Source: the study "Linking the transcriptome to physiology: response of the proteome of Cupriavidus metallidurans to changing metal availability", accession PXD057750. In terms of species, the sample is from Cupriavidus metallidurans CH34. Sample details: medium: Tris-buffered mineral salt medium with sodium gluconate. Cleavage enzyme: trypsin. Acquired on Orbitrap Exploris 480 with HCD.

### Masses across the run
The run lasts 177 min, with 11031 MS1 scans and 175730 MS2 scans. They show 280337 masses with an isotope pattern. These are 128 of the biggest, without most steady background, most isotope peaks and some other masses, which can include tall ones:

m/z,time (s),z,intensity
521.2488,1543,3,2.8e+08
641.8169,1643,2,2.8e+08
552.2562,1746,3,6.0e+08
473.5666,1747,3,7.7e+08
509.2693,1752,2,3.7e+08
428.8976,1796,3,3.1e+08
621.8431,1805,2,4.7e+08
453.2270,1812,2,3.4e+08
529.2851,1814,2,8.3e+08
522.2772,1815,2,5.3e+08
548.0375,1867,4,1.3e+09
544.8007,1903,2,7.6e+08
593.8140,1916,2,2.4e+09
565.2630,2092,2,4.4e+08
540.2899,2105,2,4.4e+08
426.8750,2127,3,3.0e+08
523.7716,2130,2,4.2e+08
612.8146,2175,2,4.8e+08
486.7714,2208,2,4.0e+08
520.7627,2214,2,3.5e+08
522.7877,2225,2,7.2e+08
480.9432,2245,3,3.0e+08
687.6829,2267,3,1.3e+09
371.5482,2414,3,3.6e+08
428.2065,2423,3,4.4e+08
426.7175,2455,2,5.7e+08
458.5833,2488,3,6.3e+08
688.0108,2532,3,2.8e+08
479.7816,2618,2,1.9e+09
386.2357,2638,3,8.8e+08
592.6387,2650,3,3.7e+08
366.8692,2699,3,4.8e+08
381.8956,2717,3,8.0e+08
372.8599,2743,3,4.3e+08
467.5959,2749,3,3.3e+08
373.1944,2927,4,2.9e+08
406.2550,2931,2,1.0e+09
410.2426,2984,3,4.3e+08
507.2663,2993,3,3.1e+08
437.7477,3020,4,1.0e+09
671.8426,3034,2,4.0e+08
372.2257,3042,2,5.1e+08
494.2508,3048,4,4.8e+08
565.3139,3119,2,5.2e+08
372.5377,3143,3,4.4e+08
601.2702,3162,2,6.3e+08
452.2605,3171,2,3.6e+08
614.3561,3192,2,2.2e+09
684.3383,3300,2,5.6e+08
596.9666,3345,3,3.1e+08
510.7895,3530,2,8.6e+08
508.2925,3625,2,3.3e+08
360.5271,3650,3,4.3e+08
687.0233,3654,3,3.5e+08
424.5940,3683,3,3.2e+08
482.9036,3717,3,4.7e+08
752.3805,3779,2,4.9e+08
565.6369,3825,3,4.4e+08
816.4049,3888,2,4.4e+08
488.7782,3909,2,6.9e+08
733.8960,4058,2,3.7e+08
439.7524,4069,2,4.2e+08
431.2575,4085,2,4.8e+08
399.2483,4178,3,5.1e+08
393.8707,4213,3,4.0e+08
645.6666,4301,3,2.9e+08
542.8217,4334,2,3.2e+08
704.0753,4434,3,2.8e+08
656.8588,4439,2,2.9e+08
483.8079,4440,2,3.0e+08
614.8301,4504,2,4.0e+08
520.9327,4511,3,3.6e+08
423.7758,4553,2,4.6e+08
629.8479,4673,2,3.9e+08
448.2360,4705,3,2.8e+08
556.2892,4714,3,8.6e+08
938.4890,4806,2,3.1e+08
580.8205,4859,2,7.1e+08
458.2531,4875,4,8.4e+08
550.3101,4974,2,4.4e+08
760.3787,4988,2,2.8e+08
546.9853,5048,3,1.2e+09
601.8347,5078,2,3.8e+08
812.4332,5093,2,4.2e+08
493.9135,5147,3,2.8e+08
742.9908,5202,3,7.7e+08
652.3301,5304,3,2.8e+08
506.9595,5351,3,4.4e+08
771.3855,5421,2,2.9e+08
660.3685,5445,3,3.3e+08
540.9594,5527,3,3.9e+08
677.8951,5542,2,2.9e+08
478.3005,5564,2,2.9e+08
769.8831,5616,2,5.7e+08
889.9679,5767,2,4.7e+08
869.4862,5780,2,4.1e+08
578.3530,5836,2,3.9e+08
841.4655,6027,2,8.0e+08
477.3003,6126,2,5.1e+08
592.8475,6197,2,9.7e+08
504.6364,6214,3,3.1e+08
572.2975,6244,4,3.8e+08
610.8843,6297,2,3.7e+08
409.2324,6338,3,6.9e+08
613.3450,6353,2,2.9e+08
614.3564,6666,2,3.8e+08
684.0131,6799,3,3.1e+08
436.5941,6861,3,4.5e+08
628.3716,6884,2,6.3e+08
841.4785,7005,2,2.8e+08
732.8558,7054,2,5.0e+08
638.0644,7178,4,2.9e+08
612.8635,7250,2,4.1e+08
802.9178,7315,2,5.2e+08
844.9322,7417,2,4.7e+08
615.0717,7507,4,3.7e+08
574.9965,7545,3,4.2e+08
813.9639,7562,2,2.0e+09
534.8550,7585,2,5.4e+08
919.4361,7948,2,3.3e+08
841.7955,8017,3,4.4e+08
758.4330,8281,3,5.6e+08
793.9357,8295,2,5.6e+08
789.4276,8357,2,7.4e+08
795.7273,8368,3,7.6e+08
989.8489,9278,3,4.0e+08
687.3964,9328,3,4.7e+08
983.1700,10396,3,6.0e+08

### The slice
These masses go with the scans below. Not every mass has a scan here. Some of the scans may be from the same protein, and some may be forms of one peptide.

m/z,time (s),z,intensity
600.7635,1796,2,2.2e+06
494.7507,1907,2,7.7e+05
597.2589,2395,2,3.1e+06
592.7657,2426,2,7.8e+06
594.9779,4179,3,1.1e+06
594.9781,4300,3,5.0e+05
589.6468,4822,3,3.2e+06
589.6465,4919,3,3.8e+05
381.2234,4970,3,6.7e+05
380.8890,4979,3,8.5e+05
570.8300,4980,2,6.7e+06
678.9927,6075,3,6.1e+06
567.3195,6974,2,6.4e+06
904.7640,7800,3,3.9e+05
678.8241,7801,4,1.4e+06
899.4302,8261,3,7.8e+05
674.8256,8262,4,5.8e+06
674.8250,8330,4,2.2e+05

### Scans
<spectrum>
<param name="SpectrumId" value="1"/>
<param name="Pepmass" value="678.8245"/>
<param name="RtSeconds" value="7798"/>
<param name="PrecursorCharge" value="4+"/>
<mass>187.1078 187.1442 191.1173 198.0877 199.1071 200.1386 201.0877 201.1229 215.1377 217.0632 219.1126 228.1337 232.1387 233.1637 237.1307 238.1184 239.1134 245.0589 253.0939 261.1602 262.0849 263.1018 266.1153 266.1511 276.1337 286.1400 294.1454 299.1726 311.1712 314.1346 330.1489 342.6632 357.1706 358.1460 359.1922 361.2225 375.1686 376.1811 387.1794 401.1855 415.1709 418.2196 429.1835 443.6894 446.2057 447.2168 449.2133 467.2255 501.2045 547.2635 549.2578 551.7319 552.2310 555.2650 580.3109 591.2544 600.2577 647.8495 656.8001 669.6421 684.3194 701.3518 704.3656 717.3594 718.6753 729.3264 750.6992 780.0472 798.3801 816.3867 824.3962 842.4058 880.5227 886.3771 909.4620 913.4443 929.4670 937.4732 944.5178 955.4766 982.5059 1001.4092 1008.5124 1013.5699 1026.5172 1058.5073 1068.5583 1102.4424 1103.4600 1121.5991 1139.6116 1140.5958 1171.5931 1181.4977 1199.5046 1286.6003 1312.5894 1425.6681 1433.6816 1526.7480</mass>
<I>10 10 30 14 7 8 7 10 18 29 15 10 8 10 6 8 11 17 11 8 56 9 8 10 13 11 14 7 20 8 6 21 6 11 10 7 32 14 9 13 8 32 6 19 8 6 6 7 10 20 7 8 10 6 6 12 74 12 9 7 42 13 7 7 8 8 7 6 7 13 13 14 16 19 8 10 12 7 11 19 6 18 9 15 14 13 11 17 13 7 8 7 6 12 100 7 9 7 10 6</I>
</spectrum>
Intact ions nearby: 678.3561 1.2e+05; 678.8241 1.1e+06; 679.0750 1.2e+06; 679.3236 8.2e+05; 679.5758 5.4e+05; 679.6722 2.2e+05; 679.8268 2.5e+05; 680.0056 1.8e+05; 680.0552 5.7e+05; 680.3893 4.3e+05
Candidate sequences: {"M(+15.99)NLALFDLDHTLIPTDSDHEWGR": 0.99}
Protein: Phosphoserine phosphatase (serB2, Q1LJ90)
Assigned peaks:
* 1199.5046 = y10
* 600.2577 = y10^2+
* 262.0849 = b2
* 684.3194 = y5
* 375.1686 = b3
* 418.2196 = y3
* 342.6632 = y5^2+
* 311.1712 = b3-CH4SO
* 547.2635 = y4
* 886.3771 = y7
* 443.6894 = y7^2+
* 1001.4092 = y8
* 215.1377 = internal TL
* 1102.4424 = y9
* 245.0589 = b2-NH3
* 198.0877 = b2-CH4SO
* 401.1855 = y3-NH3
* 591.2544 = y10-H2O^2+
* 1181.4977 = y10-H2O
* 358.1460 = b3-NH3
* 239.1134 = internal HT
* 253.0939 = internal DH
* 501.2045 = y8^2+
* 552.2310 = y9^2+ 13C
* 187.1442 = internal TL-CO
* 228.1337 = internal NL
* 233.1637 = internal LF-CO
* 263.1018 = internal FD
* 1312.5894 = y11
* 656.8001 = y11^2+
* 446.2057 = b4
* 200.1386 = internal NL-CO
* 314.1346 = internal PTD
* 551.7319 = y9^2+
* 718.6753 = y18^3+
* 261.1602 = internal LF
* 232.1387 = y2
* 1425.6681 = y12
* 199.1071 = internal PT
* 669.6421 = y17^3+
* 467.2255 = internal LDHT
* 299.1726 = internal NLA
* 780.0472 = y20^3+
* 429.1835 = b4-NH3
* 555.2650 = y14^3+
Another precursor seems to contribute: FAGIDVFDIELDARDPDK, charge 3, m/z 679.34; its peaks: b2 219.1126, b3 276.1337, y3 359.1922, y6 701.3518, y7 816.3867, y8 929.4670, y9 1058.5073, y10 1171.5931, y12 1433.6816

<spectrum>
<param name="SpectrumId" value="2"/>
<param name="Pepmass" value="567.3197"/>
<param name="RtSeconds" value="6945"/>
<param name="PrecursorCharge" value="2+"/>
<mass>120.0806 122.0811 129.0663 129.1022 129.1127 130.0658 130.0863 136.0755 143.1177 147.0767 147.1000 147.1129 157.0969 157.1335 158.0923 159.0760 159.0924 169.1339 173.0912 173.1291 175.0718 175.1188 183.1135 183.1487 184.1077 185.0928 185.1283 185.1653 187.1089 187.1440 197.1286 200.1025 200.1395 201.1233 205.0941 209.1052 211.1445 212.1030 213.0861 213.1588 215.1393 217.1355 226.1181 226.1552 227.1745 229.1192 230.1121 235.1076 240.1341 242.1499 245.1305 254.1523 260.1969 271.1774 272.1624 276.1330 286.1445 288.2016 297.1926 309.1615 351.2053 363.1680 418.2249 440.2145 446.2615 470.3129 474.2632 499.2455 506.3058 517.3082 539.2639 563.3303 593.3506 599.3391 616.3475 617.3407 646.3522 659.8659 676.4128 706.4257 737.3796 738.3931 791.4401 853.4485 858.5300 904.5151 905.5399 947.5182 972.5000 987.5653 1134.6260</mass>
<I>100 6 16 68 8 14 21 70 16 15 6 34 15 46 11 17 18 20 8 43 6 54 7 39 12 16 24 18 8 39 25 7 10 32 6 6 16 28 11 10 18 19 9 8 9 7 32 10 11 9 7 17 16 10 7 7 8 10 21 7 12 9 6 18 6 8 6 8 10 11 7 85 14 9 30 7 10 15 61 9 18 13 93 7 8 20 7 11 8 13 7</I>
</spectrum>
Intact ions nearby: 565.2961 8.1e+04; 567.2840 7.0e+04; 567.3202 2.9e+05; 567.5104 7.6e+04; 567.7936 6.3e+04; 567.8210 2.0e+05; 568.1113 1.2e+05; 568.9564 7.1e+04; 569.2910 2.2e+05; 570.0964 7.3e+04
Candidate sequences: {"AGTLDIGAFLR": 0.99}
Protein: Phosphoserine phosphatase (serB2, Q1LJ90)
Assigned peaks:
* 120.0806 = imm F
* 791.4401 = y7
* 563.3303 = y5
* 676.4128 = y6
* 175.1188 = y1
* 230.1121 = b3
* 212.1030 = b3-H2O
* 904.5151 = y8
* 440.2145 = b5-H2O
* 129.0663 = b2
* 987.5653 = y9-H2O
* 158.0923 = y1-NH3
* 271.1774 = y2-NH3
* 506.3058 = y4
* 288.2016 = y2
* 242.1499 = internal IGA
* 129.1127 = imm R
* 272.1624 = internal GTL
* 276.1330 = internal GAF

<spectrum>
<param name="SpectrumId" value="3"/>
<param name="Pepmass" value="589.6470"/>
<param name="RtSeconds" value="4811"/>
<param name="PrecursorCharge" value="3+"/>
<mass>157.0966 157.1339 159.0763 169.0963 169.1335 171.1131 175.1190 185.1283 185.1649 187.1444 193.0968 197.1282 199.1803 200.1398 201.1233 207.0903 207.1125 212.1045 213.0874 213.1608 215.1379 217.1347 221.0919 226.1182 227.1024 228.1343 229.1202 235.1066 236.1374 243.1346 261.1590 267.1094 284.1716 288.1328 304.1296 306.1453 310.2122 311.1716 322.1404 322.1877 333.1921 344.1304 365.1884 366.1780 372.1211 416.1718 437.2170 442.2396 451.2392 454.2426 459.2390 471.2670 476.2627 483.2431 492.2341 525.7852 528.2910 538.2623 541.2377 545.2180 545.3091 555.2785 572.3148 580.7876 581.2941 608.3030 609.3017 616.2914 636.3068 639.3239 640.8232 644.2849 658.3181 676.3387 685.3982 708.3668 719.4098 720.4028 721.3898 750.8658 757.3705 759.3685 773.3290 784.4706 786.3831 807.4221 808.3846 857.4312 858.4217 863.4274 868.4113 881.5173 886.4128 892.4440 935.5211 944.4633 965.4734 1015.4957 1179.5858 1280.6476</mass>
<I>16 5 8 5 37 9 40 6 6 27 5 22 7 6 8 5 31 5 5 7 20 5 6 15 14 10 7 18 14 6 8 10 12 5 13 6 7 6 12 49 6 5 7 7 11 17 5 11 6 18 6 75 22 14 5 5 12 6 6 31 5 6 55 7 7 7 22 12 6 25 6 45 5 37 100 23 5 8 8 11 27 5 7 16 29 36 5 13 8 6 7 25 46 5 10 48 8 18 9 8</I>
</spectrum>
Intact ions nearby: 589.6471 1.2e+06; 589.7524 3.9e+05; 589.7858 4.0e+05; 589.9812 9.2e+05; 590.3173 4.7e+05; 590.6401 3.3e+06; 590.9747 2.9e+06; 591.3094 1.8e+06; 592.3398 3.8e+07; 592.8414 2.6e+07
Candidate sequences: {"FMHEVIEPVITPQAR": 0.99}
Protein: Phosphoserine phosphatase (serB2, Q1LJ90)
Assigned peaks:
* 685.3982 = y6
* 471.2670 = y4
* 572.3148 = y5
* 886.4128 = b7
* 644.2849 = b5
* 175.1190 = y1
* 545.2180 = b4
* 757.3705 = b6
* 881.5173 = y8
* 454.2426 = y4-NH3
* 416.1718 = b3
* 784.4706 = y7
* 236.1374 = y4^2+
* 616.2914 = a5
* 858.4217 = a7
* 366.1780 = internal HEV
* 310.2122 = internal PVI
* 492.2341 = b8^2+
Another precursor seems to contribute: GVLGYTEDKVVATDFR, charge 3, m/z 590.64; its peaks: b2 157.0966, y2 322.1877, y3 437.2170, y4 538.2623, y5 609.3017, y6 708.3668, y11 1280.6476

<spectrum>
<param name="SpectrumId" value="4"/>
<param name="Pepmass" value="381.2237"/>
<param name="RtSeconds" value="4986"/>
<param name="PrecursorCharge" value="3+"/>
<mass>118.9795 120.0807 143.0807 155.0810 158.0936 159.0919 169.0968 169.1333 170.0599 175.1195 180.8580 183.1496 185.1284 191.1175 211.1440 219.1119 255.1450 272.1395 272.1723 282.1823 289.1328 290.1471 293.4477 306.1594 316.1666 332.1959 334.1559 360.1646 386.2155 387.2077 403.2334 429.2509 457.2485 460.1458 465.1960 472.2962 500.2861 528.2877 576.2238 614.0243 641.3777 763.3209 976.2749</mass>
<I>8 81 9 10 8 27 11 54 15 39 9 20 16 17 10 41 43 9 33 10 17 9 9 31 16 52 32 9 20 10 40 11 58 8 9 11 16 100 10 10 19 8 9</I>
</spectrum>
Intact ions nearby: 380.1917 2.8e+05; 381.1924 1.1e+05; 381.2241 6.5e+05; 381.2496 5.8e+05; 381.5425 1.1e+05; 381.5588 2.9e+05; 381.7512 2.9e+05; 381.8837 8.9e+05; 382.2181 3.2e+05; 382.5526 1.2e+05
Candidate sequences: {"FALAPLAANPR selected as M+1": 0.99}
Protein: Phosphoserine phosphatase (serB2, Q1LJ90)
Assigned peaks:
* 528.2877 = y5
* 120.0807 = imm F
* 457.2485 = y4
* 332.1959 = b3
* 255.1450 = y2-NH3
* 219.1119 = b2
* 403.2334 = b4
* 175.1195 = y1
* 272.1723 = y2
* 386.2155 = y3
* 183.1496 = internal PL-CO
* 641.3777 = y6
* 191.1175 = a2
* 500.2861 = b5
* 185.1284 = internal AL
* 169.0968 = internal AP
* 282.1823 = internal LAP
* 211.1440 = internal PL
* 143.0807 = internal AA
* 158.0936 = y1-NH3

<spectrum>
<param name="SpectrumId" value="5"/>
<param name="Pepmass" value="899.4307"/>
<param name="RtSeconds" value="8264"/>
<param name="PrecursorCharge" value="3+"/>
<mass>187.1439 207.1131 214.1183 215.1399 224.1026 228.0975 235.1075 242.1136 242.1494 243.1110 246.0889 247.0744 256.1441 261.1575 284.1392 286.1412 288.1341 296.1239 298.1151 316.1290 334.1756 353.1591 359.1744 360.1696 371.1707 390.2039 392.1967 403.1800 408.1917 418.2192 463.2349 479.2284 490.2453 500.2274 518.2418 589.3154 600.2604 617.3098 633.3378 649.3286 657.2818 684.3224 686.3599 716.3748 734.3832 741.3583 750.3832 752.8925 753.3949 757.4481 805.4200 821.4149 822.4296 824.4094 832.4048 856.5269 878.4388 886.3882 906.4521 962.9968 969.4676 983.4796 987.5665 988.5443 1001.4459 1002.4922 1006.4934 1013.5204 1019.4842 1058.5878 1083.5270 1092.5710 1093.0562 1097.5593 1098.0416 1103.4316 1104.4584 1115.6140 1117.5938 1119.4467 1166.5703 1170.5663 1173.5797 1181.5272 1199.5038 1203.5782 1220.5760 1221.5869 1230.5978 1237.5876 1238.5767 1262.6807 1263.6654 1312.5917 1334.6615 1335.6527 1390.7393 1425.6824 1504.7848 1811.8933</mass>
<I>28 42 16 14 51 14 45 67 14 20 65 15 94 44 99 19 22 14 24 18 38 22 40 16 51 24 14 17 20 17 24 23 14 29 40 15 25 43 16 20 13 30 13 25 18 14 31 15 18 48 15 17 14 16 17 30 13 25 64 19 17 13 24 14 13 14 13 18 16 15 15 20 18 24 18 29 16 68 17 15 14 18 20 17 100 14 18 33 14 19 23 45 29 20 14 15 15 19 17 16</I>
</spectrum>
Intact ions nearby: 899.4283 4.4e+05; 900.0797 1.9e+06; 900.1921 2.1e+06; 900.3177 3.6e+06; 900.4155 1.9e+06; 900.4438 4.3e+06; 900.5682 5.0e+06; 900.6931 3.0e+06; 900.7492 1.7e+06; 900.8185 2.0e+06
Compared with scan 1, this peptide measures about 16.00 Da lighter. Shared peaks include scan 1's y3, y5, y7, y10, y10^2+, y11 and y12. Moved by the same mass: scan 1's b2 to 246.0889, b3 to 359.1744.
Candidate sequences: {"MNLALFDLDHTLIPTDSDHEWGR": 0.90}
Protein: Phosphoserine phosphatase (serB2, Q1LJ90)
Assigned peaks:
* 1199.5038 = y10
* 246.0889 = b2
* 359.1744 = b3
* 684.3224 = y5
* 600.2604 = y10^2+
* 886.3882 = y7
* 1312.5917 = y11
* 1425.6824 = y12
* 1170.5663 = b10
* 418.2192 = y3
* 832.4048 = y14^2+

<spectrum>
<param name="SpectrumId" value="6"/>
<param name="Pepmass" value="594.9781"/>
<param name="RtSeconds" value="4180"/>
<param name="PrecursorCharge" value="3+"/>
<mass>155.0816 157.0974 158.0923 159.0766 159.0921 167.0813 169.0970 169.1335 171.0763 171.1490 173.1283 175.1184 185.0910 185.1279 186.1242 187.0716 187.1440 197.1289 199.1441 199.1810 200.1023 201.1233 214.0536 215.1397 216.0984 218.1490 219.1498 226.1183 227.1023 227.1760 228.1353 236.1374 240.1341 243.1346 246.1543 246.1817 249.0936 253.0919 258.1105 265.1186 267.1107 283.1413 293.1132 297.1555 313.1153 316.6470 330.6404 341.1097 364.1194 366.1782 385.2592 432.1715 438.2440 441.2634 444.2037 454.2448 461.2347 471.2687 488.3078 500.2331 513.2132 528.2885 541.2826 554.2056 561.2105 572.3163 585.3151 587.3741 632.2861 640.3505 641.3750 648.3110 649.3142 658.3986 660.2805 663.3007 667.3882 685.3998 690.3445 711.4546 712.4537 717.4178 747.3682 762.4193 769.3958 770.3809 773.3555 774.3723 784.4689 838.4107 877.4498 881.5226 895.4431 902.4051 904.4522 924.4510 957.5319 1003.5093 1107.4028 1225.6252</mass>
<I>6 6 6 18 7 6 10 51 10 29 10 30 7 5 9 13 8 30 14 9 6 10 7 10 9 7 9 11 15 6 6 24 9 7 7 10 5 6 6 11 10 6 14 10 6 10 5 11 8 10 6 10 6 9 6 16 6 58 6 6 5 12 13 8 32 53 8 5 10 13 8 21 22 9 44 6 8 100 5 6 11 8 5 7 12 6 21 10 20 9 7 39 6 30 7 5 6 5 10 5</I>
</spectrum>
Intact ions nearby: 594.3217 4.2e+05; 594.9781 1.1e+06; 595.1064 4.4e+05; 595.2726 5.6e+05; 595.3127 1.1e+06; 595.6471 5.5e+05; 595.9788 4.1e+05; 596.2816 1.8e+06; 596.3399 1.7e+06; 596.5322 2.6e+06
Compared with scan 3, the neutral mass is about 15.99 Da heavier. The peaks in common include scan 3's y1, y4, y4^2+, y5, y6, y7 and y8. Shifted by that mass: scan 3's b3 to 432.1715, b4 to 561.2105, b5 to 660.2805, b6 to 773.3555, b7 to 902.4051.
Candidate sequences: {"FM(+15.99)HEVIEPVITPQAR": 0.99}
Protein: Phosphoserine phosphatase (serB2, Q1LJ90)
Assigned peaks:
* 685.3998 = y6
* 471.2687 = y4
* 572.3163 = y5
* 169.1335 = internal PV-CO
* 660.2805 = b5
* 881.5226 = y8
* 561.2105 = b4
* 175.1184 = y1
* 197.1289 = internal PV
* 902.4051 = b7
* 236.1374 = y4^2+
* 773.3555 = b6
* 784.4689 = y7
* 454.2448 = y4-NH3
* 227.1023 = internal EP
* 769.3958 = b13^2+
* 226.1183 = internal PQ
* 267.1107 = internal HE
* 432.1715 = b3
* 366.1782 = internal HEV
* 632.2861 = a5
* 297.1555 = internal PQA
* 215.1397 = internal IT
* 441.2634 = y8^2+
* 838.4107 = b7-CH4SO
* 187.1440 = internal IT-CO
* 667.3882 = y6-H2O
* 246.1543 = y2
* 243.1346 = internal IE
* 200.1023 = internal QA
* 500.2331 = b8^2+
* 158.0923 = y1-NH3
* 330.6404 = b5^2+
* 513.2132 = internal M(+15.99)HEV

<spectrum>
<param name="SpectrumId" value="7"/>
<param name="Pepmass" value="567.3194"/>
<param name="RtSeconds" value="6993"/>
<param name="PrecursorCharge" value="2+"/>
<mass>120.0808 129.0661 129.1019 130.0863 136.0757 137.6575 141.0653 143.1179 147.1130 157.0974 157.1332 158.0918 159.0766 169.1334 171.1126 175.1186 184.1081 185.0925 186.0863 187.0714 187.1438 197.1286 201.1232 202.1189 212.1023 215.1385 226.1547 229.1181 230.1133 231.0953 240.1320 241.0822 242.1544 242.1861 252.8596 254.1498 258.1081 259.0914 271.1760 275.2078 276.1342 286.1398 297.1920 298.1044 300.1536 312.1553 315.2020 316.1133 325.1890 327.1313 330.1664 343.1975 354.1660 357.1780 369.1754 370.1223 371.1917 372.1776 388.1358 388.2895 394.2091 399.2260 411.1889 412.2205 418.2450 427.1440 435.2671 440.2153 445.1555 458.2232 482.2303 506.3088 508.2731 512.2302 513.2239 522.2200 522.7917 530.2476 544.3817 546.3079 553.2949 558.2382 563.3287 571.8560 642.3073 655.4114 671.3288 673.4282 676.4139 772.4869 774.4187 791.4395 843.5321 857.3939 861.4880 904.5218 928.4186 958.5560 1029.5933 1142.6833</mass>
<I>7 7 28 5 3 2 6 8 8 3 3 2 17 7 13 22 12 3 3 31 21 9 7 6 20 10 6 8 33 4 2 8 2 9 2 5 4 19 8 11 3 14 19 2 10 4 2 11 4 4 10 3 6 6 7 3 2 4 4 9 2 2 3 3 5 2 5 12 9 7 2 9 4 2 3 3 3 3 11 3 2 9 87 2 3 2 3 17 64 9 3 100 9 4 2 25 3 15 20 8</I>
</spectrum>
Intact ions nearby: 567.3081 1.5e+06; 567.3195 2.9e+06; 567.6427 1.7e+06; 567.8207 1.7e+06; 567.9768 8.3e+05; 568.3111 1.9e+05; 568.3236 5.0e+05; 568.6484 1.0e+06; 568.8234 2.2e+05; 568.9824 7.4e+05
The same precursor as scan 2. Recurring here: scan 2's b2, b3, y1, y4, y5, y6, y7 and y8.
Candidate sequences: {"AGTLDIGAFLR": 0.99}
Protein: Phosphoserine phosphatase (serB2, Q1LJ90)
Assigned peaks:
* 791.4395 = y7
* 563.3287 = y5
* 676.4139 = y6
* 230.1133 = b3
* 904.5218 = y8
* 175.1186 = y1
* 187.1438 = internal TL-CO
* 212.1023 = b3-H2O
* 159.0766 = internal GT
* 286.1398 = internal DIG
* 440.2153 = b5-H2O
* 215.1385 = internal TL
* 330.1664 = internal TLD
* 506.3088 = y4
* 197.1286 = internal TL-H2O
* 271.1760 = y2-NH3
* 229.1181 = internal LD
* 120.0808 = imm F
* 201.1232 = internal LD-CO
* 458.2232 = b5
* 129.0661 = b2
* 357.1780 = internal DIGA
* 141.0653 = internal GT-H2O
* 202.1189 = a3
* 418.2450 = y3-NH3
* 435.2671 = y3
* 325.1890 = b4-H2O
* 312.1553 = internal TLD-H2O
* 276.1342 = internal GAF
* 774.4187 = y7-NH3
* 343.1975 = b4
* 546.3079 = y5-NH3
* 522.7917 = y10-H2O^2+
* 399.2260 = internal LDIG
* 315.2020 = a4
* 553.2949 = b6-H2O
* 158.0918 = y1-NH3
Another precursor seems to contribute: IGEEELADAVEGVLKK, charge 3, m/z 567.31; its peaks: y1 147.1130, b2 171.1126, y2 275.2078, b3 300.1536, y3 388.2895, y5 544.3817, b5 558.2382, y7 772.4869, y8 843.5321, b9 928.4186, y9 958.5560, y10 1029.5933, y11 1142.6833

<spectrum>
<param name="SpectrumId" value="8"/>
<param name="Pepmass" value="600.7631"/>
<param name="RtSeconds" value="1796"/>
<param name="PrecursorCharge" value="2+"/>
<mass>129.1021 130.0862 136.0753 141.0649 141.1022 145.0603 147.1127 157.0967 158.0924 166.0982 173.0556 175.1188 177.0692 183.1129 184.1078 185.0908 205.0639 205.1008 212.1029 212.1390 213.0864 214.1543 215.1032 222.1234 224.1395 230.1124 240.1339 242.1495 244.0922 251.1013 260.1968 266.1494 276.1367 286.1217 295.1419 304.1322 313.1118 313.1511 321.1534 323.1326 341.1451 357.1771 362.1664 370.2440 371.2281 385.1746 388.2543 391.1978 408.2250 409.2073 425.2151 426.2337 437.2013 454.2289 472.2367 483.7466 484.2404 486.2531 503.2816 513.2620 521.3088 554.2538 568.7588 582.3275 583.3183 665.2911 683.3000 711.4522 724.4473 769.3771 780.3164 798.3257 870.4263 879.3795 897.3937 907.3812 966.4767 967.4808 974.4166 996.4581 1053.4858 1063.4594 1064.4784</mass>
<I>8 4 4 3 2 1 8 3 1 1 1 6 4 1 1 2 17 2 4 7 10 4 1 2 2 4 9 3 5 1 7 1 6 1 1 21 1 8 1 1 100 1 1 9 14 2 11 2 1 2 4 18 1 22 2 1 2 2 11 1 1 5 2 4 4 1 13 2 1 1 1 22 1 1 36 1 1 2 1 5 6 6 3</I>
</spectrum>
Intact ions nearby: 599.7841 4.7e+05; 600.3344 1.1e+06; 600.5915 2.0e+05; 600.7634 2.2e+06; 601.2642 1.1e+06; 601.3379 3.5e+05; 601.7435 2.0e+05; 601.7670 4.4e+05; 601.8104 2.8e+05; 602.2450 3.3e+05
Candidate sequences: {"M(+15.99)GVVDEESYR": 0.99}
Protein: Phosphoserine phosphatase (serB2, Q1LJ90)
Assigned peaks:
* 897.3937 = y7
* 454.2289 = b5-CH4SO
* 798.3257 = y6
* 304.1322 = b3
* 205.0639 = b2
* 683.3000 = y5
* 240.1339 = b3-CH4SO
* 175.1188 = y1
* 1053.4858 = y9
* 276.1367 = a3
* 554.2538 = y4
* 996.4581 = y8
* 177.0692 = a2
* 136.0753 = imm Y
* 425.2151 = y3
* 141.0649 = b2-CH4SO
* 286.1217 = b3-H2O
* 158.0924 = y1-NH3
* 665.2911 = y5-H2O
* 879.3795 = y7-H2O
* 321.1534 = y2-NH3
* 780.3164 = y6-H2O

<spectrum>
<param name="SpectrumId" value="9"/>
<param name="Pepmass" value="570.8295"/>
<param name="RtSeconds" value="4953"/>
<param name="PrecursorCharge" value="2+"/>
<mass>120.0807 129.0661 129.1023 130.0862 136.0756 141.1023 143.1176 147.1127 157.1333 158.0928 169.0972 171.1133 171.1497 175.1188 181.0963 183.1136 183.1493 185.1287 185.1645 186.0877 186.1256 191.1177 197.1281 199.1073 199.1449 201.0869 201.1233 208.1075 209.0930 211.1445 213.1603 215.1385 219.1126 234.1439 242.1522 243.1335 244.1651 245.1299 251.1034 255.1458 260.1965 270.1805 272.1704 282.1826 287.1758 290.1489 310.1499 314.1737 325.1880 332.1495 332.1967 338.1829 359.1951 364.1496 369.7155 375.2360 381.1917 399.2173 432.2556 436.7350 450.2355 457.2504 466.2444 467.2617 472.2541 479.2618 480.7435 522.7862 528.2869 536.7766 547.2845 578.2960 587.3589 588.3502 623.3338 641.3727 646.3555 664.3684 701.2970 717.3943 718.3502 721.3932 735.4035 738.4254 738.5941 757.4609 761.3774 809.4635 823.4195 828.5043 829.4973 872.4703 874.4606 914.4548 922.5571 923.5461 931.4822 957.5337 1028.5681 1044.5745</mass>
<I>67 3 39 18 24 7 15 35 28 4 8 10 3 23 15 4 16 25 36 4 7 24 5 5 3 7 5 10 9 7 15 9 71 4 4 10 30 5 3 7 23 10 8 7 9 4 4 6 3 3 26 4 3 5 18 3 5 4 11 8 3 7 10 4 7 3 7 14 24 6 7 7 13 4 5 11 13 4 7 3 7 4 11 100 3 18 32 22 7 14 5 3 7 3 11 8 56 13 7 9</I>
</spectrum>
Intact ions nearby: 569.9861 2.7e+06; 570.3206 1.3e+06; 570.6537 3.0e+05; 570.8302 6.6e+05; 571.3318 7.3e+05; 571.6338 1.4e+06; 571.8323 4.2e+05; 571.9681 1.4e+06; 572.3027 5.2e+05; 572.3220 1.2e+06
Candidate sequences: {"FALAPLAANPR": 0.99}
Protein: Phosphoserine phosphatase (serB2, Q1LJ90)
Assigned peaks:
* 738.4254 = y7
* 219.1126 = b2
* 120.0807 = imm F
* 332.1967 = b3
* 191.1177 = a2
* 528.2869 = y5
* 175.1188 = y1
* 809.4635 = y8
* 369.7155 = y7^2+
* 641.3727 = y6
* 272.1704 = y2
* 255.1458 = y2-NH3
* 457.2504 = y4
* 282.1826 = internal LAP
* 467.2617 = internal PLAAN
* 158.0928 = y1-NH3
* 721.3932 = y7-NH3

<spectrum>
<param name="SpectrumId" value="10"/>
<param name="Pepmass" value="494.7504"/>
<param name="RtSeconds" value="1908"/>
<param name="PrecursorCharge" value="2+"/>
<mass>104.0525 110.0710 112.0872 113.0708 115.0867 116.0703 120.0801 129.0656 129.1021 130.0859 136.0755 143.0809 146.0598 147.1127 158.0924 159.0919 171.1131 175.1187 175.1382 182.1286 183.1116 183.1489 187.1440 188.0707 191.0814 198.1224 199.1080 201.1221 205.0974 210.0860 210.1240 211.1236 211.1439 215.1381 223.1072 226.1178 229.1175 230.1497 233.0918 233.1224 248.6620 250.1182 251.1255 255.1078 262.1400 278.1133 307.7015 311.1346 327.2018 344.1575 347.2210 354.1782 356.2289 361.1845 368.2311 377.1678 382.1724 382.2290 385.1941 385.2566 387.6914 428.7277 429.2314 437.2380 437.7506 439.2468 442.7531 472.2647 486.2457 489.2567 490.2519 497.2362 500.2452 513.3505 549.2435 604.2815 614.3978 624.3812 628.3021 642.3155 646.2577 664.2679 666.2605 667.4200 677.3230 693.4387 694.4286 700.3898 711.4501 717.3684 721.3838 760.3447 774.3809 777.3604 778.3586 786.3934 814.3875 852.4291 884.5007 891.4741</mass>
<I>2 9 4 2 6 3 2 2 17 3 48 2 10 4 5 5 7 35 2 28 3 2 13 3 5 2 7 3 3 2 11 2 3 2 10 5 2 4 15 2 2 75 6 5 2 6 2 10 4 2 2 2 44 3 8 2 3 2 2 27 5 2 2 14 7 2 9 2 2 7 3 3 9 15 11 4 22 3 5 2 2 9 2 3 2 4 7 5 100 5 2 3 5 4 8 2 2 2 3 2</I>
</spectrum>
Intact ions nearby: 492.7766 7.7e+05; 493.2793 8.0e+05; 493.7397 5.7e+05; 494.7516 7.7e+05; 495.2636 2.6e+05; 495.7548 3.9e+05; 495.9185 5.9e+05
Candidate sequences: {"DRLDQWR": 0.90}
Protein: Phosphoserine phosphatase (serB2, Q1LJ90)
Assigned peaks:
* 175.1187 = y1
* 437.2380 = y6^2+
* 500.2452 = b4
* 489.2567 = y3
* 159.0919 = imm W
* 255.1078 = b2-NH3
* 158.0924 = y1-NH3
* 717.3684 = y5
* 628.3021 = b5
* 112.0872 = imm R-NH3
* 604.2815 = y4
* 786.3934 = a6
* 814.3875 = b6
* 429.2314 = y6-NH3^2+ 13C
* 428.7277 = y6-NH3^2+

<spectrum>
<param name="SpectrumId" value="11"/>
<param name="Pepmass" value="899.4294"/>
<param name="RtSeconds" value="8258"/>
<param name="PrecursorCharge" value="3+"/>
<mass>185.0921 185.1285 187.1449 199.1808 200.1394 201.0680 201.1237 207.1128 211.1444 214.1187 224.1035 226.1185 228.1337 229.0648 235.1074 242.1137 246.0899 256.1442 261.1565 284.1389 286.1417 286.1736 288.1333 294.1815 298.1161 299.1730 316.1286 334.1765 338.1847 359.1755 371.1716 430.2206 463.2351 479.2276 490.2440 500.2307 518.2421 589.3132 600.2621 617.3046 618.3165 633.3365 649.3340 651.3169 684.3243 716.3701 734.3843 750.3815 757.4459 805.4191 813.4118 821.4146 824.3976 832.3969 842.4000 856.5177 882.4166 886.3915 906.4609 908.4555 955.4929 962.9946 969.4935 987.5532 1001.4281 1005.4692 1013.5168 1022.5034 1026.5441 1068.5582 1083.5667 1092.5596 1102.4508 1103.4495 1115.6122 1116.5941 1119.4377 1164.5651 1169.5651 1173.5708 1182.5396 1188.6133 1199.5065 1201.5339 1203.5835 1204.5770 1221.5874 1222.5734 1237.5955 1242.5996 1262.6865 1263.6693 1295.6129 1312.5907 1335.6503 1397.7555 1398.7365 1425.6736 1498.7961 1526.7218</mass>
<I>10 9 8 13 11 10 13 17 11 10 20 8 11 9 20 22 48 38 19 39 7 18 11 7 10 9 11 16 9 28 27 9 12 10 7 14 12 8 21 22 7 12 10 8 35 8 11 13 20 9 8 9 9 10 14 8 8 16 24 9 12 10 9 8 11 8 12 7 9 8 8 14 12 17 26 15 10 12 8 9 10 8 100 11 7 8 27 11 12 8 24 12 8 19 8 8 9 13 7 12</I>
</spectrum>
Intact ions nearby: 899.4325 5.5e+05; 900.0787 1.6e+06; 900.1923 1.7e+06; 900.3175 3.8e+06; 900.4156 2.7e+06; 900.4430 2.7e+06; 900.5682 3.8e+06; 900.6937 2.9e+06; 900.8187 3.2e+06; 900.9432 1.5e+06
Same precursor as scan 5 and at about the same time. Recurring here: that scan's b3, y5, y7, y10, y10^2+, y11, y12 and y14^2+.
Candidate sequences: {"MNLALFDLDHTLIPTDSDHEWGR": 0.90}
Protein: Phosphoserine phosphatase (serB2, Q1LJ90)
Assigned peaks:
* 1199.5065 = y10
* 246.0899 = b2
* 684.3243 = y5
* 359.1755 = b3
* 600.2621 = y10^2+
* 1312.5907 = y11
* 1103.4495 = y9 13C
* 886.3915 = y7
* 1425.6736 = y12
* 1102.4508 = y9
* 1526.7218 = y13
* 832.3969 = y14^2+
* 299.1730 = internal NLA
* 229.0648 = b2-NH3
* 1169.5651 = y20^2+

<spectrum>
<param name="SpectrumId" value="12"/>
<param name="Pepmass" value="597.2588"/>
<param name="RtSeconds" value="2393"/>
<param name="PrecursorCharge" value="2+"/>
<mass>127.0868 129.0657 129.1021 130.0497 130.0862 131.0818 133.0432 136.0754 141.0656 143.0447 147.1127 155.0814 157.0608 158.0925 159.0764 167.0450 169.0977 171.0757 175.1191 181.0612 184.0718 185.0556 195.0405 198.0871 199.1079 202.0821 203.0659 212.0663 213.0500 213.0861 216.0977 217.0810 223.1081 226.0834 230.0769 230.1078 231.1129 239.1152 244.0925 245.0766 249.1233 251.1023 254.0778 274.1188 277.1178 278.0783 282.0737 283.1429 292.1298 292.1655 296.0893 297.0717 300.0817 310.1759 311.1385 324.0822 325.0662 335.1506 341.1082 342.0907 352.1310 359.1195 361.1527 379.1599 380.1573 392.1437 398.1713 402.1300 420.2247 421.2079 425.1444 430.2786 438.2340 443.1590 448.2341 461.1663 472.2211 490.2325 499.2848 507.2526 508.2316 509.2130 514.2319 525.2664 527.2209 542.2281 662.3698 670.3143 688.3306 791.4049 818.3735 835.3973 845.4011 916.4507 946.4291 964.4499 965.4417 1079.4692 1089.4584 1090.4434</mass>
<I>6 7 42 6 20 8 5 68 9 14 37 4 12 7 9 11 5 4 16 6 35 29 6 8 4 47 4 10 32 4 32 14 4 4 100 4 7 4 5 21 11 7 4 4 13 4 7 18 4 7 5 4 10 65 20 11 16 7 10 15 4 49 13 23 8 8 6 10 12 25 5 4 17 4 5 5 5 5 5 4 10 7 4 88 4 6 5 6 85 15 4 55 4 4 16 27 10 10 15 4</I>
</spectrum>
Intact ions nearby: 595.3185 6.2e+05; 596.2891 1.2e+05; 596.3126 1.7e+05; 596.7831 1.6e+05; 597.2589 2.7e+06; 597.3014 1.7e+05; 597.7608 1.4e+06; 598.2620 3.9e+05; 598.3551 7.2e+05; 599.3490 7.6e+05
Candidate sequences: {"NDEFYSQYK": 0.99}
Protein: Phosphoserine phosphatase (serB2, Q1LJ90)
Assigned peaks:
* 230.0769 = b2
* 525.2664 = y4
* 688.3306 = y5
* 136.0754 = imm Y
* 310.1759 = y2
* 835.3973 = y6
* 359.1195 = b3
* 202.0821 = a2
* 129.1021 = y1-H2O
* 147.1127 = y1
* 213.0500 = b2-NH3
* 216.0977 = internal SQ
* 421.2079 = y3-NH3
* 379.1599 = internal YSQ
* 245.0766 = internal DE
* 130.0862 = y1-NH3
* 311.1385 = internal FY
* 283.1429 = internal FY-CO
* 438.2340 = y3
* 946.4291 = y7-H2O
* 342.0907 = b3-NH3
* 217.0810 = internal DE-CO
* 361.1527 = internal YSQ-H2O
* 277.1178 = internal EF
* 420.2247 = y3-H2O
* 249.1233 = internal EF-CO
* 1079.4692 = y8
* 341.1082 = b3-H2O
* 212.0663 = b2-H2O
* 198.0871 = internal SQ-H2O
* 392.1437 = internal DEF
* 380.1573 = internal FYS-H2O
* 292.1655 = y2-H2O
* 251.1023 = internal YS
* 542.2281 = internal YSQY
* 670.3143 = y5-H2O
* 398.1713 = internal FYS
* 223.1081 = internal YS-CO
* 292.1298 = internal QY
* 507.2526 = y4-H2O
* 818.3735 = y6-NH3

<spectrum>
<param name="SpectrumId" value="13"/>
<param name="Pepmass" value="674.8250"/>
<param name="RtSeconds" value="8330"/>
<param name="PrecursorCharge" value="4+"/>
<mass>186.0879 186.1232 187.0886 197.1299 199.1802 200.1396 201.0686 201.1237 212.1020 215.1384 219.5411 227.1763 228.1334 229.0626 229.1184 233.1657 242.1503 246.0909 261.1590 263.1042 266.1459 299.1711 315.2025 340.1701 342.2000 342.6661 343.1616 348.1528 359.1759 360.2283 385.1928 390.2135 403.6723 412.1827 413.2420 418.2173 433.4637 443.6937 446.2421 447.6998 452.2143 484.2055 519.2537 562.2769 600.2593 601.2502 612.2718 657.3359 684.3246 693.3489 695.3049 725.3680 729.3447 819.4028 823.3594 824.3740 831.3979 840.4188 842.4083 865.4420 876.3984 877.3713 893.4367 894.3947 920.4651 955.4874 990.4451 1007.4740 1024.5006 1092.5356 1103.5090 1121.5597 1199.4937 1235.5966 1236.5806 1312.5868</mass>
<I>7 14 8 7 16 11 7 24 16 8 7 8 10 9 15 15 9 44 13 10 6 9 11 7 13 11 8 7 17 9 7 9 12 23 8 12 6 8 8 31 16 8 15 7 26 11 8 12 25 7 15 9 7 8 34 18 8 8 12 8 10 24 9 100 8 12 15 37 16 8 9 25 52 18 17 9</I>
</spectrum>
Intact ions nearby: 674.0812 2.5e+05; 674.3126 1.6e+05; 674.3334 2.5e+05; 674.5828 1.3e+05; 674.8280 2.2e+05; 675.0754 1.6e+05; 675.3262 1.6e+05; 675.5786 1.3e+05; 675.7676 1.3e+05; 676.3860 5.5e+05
Same neutral mass as scan 5, at another charge. Recurring here: that scan's b2, b3, y3, y5, y10, y10^2+ and y11.
Candidate sequences: {"MNLALFDLDHTLIPTDSDHEWGR": 0.90}
Protein: Phosphoserine phosphatase (serB2, Q1LJ90)
Assigned peaks:
* 1199.4937 = y10
* 246.0909 = b2
* 600.2593 = y10^2+
* 684.3246 = y5
* 359.1759 = b3
* 418.2173 = y3
* 342.6661 = y5^2+
* 229.0626 = b2-NH3
* 1312.5868 = y11
* 443.6937 = y7^2+

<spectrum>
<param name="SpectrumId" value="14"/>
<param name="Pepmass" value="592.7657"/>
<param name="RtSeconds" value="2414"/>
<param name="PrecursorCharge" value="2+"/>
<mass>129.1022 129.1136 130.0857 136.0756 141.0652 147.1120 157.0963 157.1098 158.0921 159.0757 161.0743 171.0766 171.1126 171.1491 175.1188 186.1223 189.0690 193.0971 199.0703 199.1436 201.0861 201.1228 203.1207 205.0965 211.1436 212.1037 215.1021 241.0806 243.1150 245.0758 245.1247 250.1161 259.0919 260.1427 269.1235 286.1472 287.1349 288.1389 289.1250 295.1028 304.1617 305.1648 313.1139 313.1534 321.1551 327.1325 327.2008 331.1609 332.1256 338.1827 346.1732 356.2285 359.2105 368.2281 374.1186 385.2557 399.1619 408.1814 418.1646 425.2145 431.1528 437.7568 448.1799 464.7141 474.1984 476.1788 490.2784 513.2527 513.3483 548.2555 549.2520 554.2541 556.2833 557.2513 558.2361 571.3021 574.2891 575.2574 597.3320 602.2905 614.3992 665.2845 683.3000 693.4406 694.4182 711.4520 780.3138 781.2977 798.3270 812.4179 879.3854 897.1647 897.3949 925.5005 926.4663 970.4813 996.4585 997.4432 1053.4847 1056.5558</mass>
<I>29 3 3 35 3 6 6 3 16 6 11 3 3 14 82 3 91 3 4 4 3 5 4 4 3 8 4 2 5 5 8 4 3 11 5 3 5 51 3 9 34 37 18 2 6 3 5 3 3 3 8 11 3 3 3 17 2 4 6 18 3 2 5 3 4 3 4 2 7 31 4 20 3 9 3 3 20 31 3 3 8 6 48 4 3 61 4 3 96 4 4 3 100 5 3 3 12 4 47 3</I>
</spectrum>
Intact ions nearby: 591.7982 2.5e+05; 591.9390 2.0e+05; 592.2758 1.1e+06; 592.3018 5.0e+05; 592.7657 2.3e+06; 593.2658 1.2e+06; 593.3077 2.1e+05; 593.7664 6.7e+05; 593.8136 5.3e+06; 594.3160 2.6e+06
Relative to scan 8, the neutral mass is about 15.99 Da lighter. Shared peaks include that scan's y1, y3, y4, y5, y6, y7, y8 and y9. Moved by the same mass: that scan's b2 to 189.0690, b3 to 288.1389.
Candidate sequences: {"MGVVDEESYR": 0.99}
Protein: Phosphoserine phosphatase (serB2, Q1LJ90)
Assigned peaks:
* 897.3949 = y7
* 798.3270 = y6
* 189.0690 = b2
* 175.1188 = y1
* 288.1389 = b3
* 683.3000 = y5
* 1053.4847 = y9
* 136.0756 = imm Y
* 129.1022 = internal GV-CO
* 554.2541 = y4
* 425.2145 = y3
* 158.0921 = y1-NH3
* 171.1491 = internal VV-CO
* 996.4585 = y8
* 161.0743 = a2
* 260.1427 = a3
* 665.2845 = y5-H2O
* 321.1551 = y2-NH3
* 157.0963 = internal GV
* 245.0758 = internal DE
* 879.3854 = y7-H2O
* 215.1021 = internal VD
* 199.1436 = internal VV
* 780.3138 = y6-H2O
* 129.1136 = imm R
* 781.2977 = y6-NH3
* 157.1098 = y1-H2O
* 338.1827 = y2
* 259.0919 = internal EE
* 374.1186 = internal DEE
* 241.0806 = internal EE-H2O

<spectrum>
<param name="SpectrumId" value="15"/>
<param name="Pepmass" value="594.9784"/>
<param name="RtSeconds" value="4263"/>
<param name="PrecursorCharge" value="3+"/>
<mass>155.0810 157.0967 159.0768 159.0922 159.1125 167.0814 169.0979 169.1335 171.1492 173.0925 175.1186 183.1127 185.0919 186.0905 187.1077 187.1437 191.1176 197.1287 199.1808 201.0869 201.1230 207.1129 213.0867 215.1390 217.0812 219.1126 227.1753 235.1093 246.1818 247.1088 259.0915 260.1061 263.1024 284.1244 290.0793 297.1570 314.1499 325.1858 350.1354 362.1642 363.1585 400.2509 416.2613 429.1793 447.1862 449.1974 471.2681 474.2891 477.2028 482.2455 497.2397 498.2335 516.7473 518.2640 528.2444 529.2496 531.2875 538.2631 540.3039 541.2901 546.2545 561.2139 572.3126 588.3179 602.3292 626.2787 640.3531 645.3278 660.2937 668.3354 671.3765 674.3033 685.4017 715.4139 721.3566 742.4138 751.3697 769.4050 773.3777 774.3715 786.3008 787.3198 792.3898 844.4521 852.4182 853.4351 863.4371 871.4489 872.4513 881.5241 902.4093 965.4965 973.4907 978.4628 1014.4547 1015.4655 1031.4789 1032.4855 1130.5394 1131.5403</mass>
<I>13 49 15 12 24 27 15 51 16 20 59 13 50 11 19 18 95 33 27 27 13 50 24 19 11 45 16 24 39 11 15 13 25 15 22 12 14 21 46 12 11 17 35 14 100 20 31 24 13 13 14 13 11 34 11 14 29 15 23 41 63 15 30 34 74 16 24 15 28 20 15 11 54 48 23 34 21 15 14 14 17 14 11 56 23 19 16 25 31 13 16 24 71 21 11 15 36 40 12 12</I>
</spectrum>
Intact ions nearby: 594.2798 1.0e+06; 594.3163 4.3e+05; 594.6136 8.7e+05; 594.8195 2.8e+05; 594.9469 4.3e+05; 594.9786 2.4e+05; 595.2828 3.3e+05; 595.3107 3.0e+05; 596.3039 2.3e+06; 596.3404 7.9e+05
Same precursor as scan 6. Shared peaks include that scan's b4, b7, y1, y4, y5, y6 and y8.
Candidate sequences: {"FM(+15.99)HEVIEPVITPQAR": 0.90}
Protein: Phosphoserine phosphatase (serB2, Q1LJ90)
Assigned peaks:
* 175.1186 = y1
* 685.4017 = y6
* 471.2681 = y4
* 572.3126 = y5
* 902.4093 = b7
* 561.2139 = b4
* 881.5241 = y8

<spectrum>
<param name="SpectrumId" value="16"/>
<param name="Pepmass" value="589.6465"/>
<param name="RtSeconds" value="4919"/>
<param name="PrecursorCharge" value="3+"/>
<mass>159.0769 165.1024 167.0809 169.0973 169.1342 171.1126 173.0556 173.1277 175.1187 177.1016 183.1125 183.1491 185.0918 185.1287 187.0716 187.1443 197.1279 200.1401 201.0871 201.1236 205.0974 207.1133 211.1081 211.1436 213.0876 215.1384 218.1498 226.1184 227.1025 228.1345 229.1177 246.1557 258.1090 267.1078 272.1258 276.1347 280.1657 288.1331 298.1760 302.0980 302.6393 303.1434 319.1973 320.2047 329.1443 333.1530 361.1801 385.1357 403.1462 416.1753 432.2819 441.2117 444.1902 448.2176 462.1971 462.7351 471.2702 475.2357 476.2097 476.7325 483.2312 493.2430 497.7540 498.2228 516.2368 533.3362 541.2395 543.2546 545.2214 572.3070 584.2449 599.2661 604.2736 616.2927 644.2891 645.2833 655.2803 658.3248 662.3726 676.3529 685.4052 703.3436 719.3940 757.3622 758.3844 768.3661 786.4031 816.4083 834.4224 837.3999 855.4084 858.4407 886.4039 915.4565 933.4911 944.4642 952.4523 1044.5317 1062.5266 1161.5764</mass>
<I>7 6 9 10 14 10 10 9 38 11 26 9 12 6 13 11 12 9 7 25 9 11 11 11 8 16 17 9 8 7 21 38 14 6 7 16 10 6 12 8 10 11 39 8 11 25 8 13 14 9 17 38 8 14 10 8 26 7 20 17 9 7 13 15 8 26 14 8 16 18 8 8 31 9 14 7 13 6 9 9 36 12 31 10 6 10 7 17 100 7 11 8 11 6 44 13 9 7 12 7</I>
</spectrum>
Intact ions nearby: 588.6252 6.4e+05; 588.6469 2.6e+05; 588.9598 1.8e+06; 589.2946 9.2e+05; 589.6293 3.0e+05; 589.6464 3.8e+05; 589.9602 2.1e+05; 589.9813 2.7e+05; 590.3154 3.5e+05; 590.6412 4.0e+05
Same precursor as scan 3, but 2 min later. Shared peaks include scan 3's b4, b5, b6, b7, y1, y4, y5 and y6.
Candidate sequences: {"FMHEVIEPVITPQAR": 0.99}
Protein: Phosphoserine phosphatase (serB2, Q1LJ90)
Assigned peaks:
* 246.1557 = y2
* 175.1187 = y1
* 685.4052 = y6
* 471.2702 = y4
* 572.3070 = y5
* 545.2214 = b4
* 644.2891 = b5
* 886.4039 = b7
* 757.3622 = b6
* 483.2312 = b8-H2O^2+
* 616.2927 = a5
* 416.1753 = b3

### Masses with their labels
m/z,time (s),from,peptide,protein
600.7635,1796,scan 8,M(+15.99)GVVDEESYR,serB2
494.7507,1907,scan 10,DRLDQWR,serB2
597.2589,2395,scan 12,NDEFYSQYK,serB2
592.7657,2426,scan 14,MGVVDEESYR,serB2
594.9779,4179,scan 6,FM(+15.99)HEVIEPVITPQAR,serB2
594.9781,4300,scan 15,FM(+15.99)HEVIEPVITPQAR,serB2
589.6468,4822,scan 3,FMHEVIEPVITPQAR,serB2
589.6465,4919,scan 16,FMHEVIEPVITPQAR,serB2
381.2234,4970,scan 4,FALAPLAANPR selected as M+1,serB2
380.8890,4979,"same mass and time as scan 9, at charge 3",FALAPLAANPR,serB2
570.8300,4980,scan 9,FALAPLAANPR,serB2
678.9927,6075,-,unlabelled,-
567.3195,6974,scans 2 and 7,AGTLDIGAFLR,serB2
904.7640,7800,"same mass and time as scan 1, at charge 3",M(+15.99)NLALFDLDHTLIPTDSDHEWGR,serB2
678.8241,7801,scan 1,M(+15.99)NLALFDLDHTLIPTDSDHEWGR,serB2
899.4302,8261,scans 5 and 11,MNLALFDLDHTLIPTDSDHEWGR,serB2
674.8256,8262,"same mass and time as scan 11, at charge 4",MNLALFDLDHTLIPTDSDHEWGR,serB2
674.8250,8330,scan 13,MNLALFDLDHTLIPTDSDHEWGR,serB2

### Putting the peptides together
- Scans 1, 2, 3, 4, 5, 6, 7, 8, 9, 10, 11, 12, 13, 14, 15 and 16: 7 peptides of Phosphoserine phosphatase (serB2, Q1LJ90). These scans cover residues 1-23, 28-37, 40-77 and 80-94 of its 224 residues.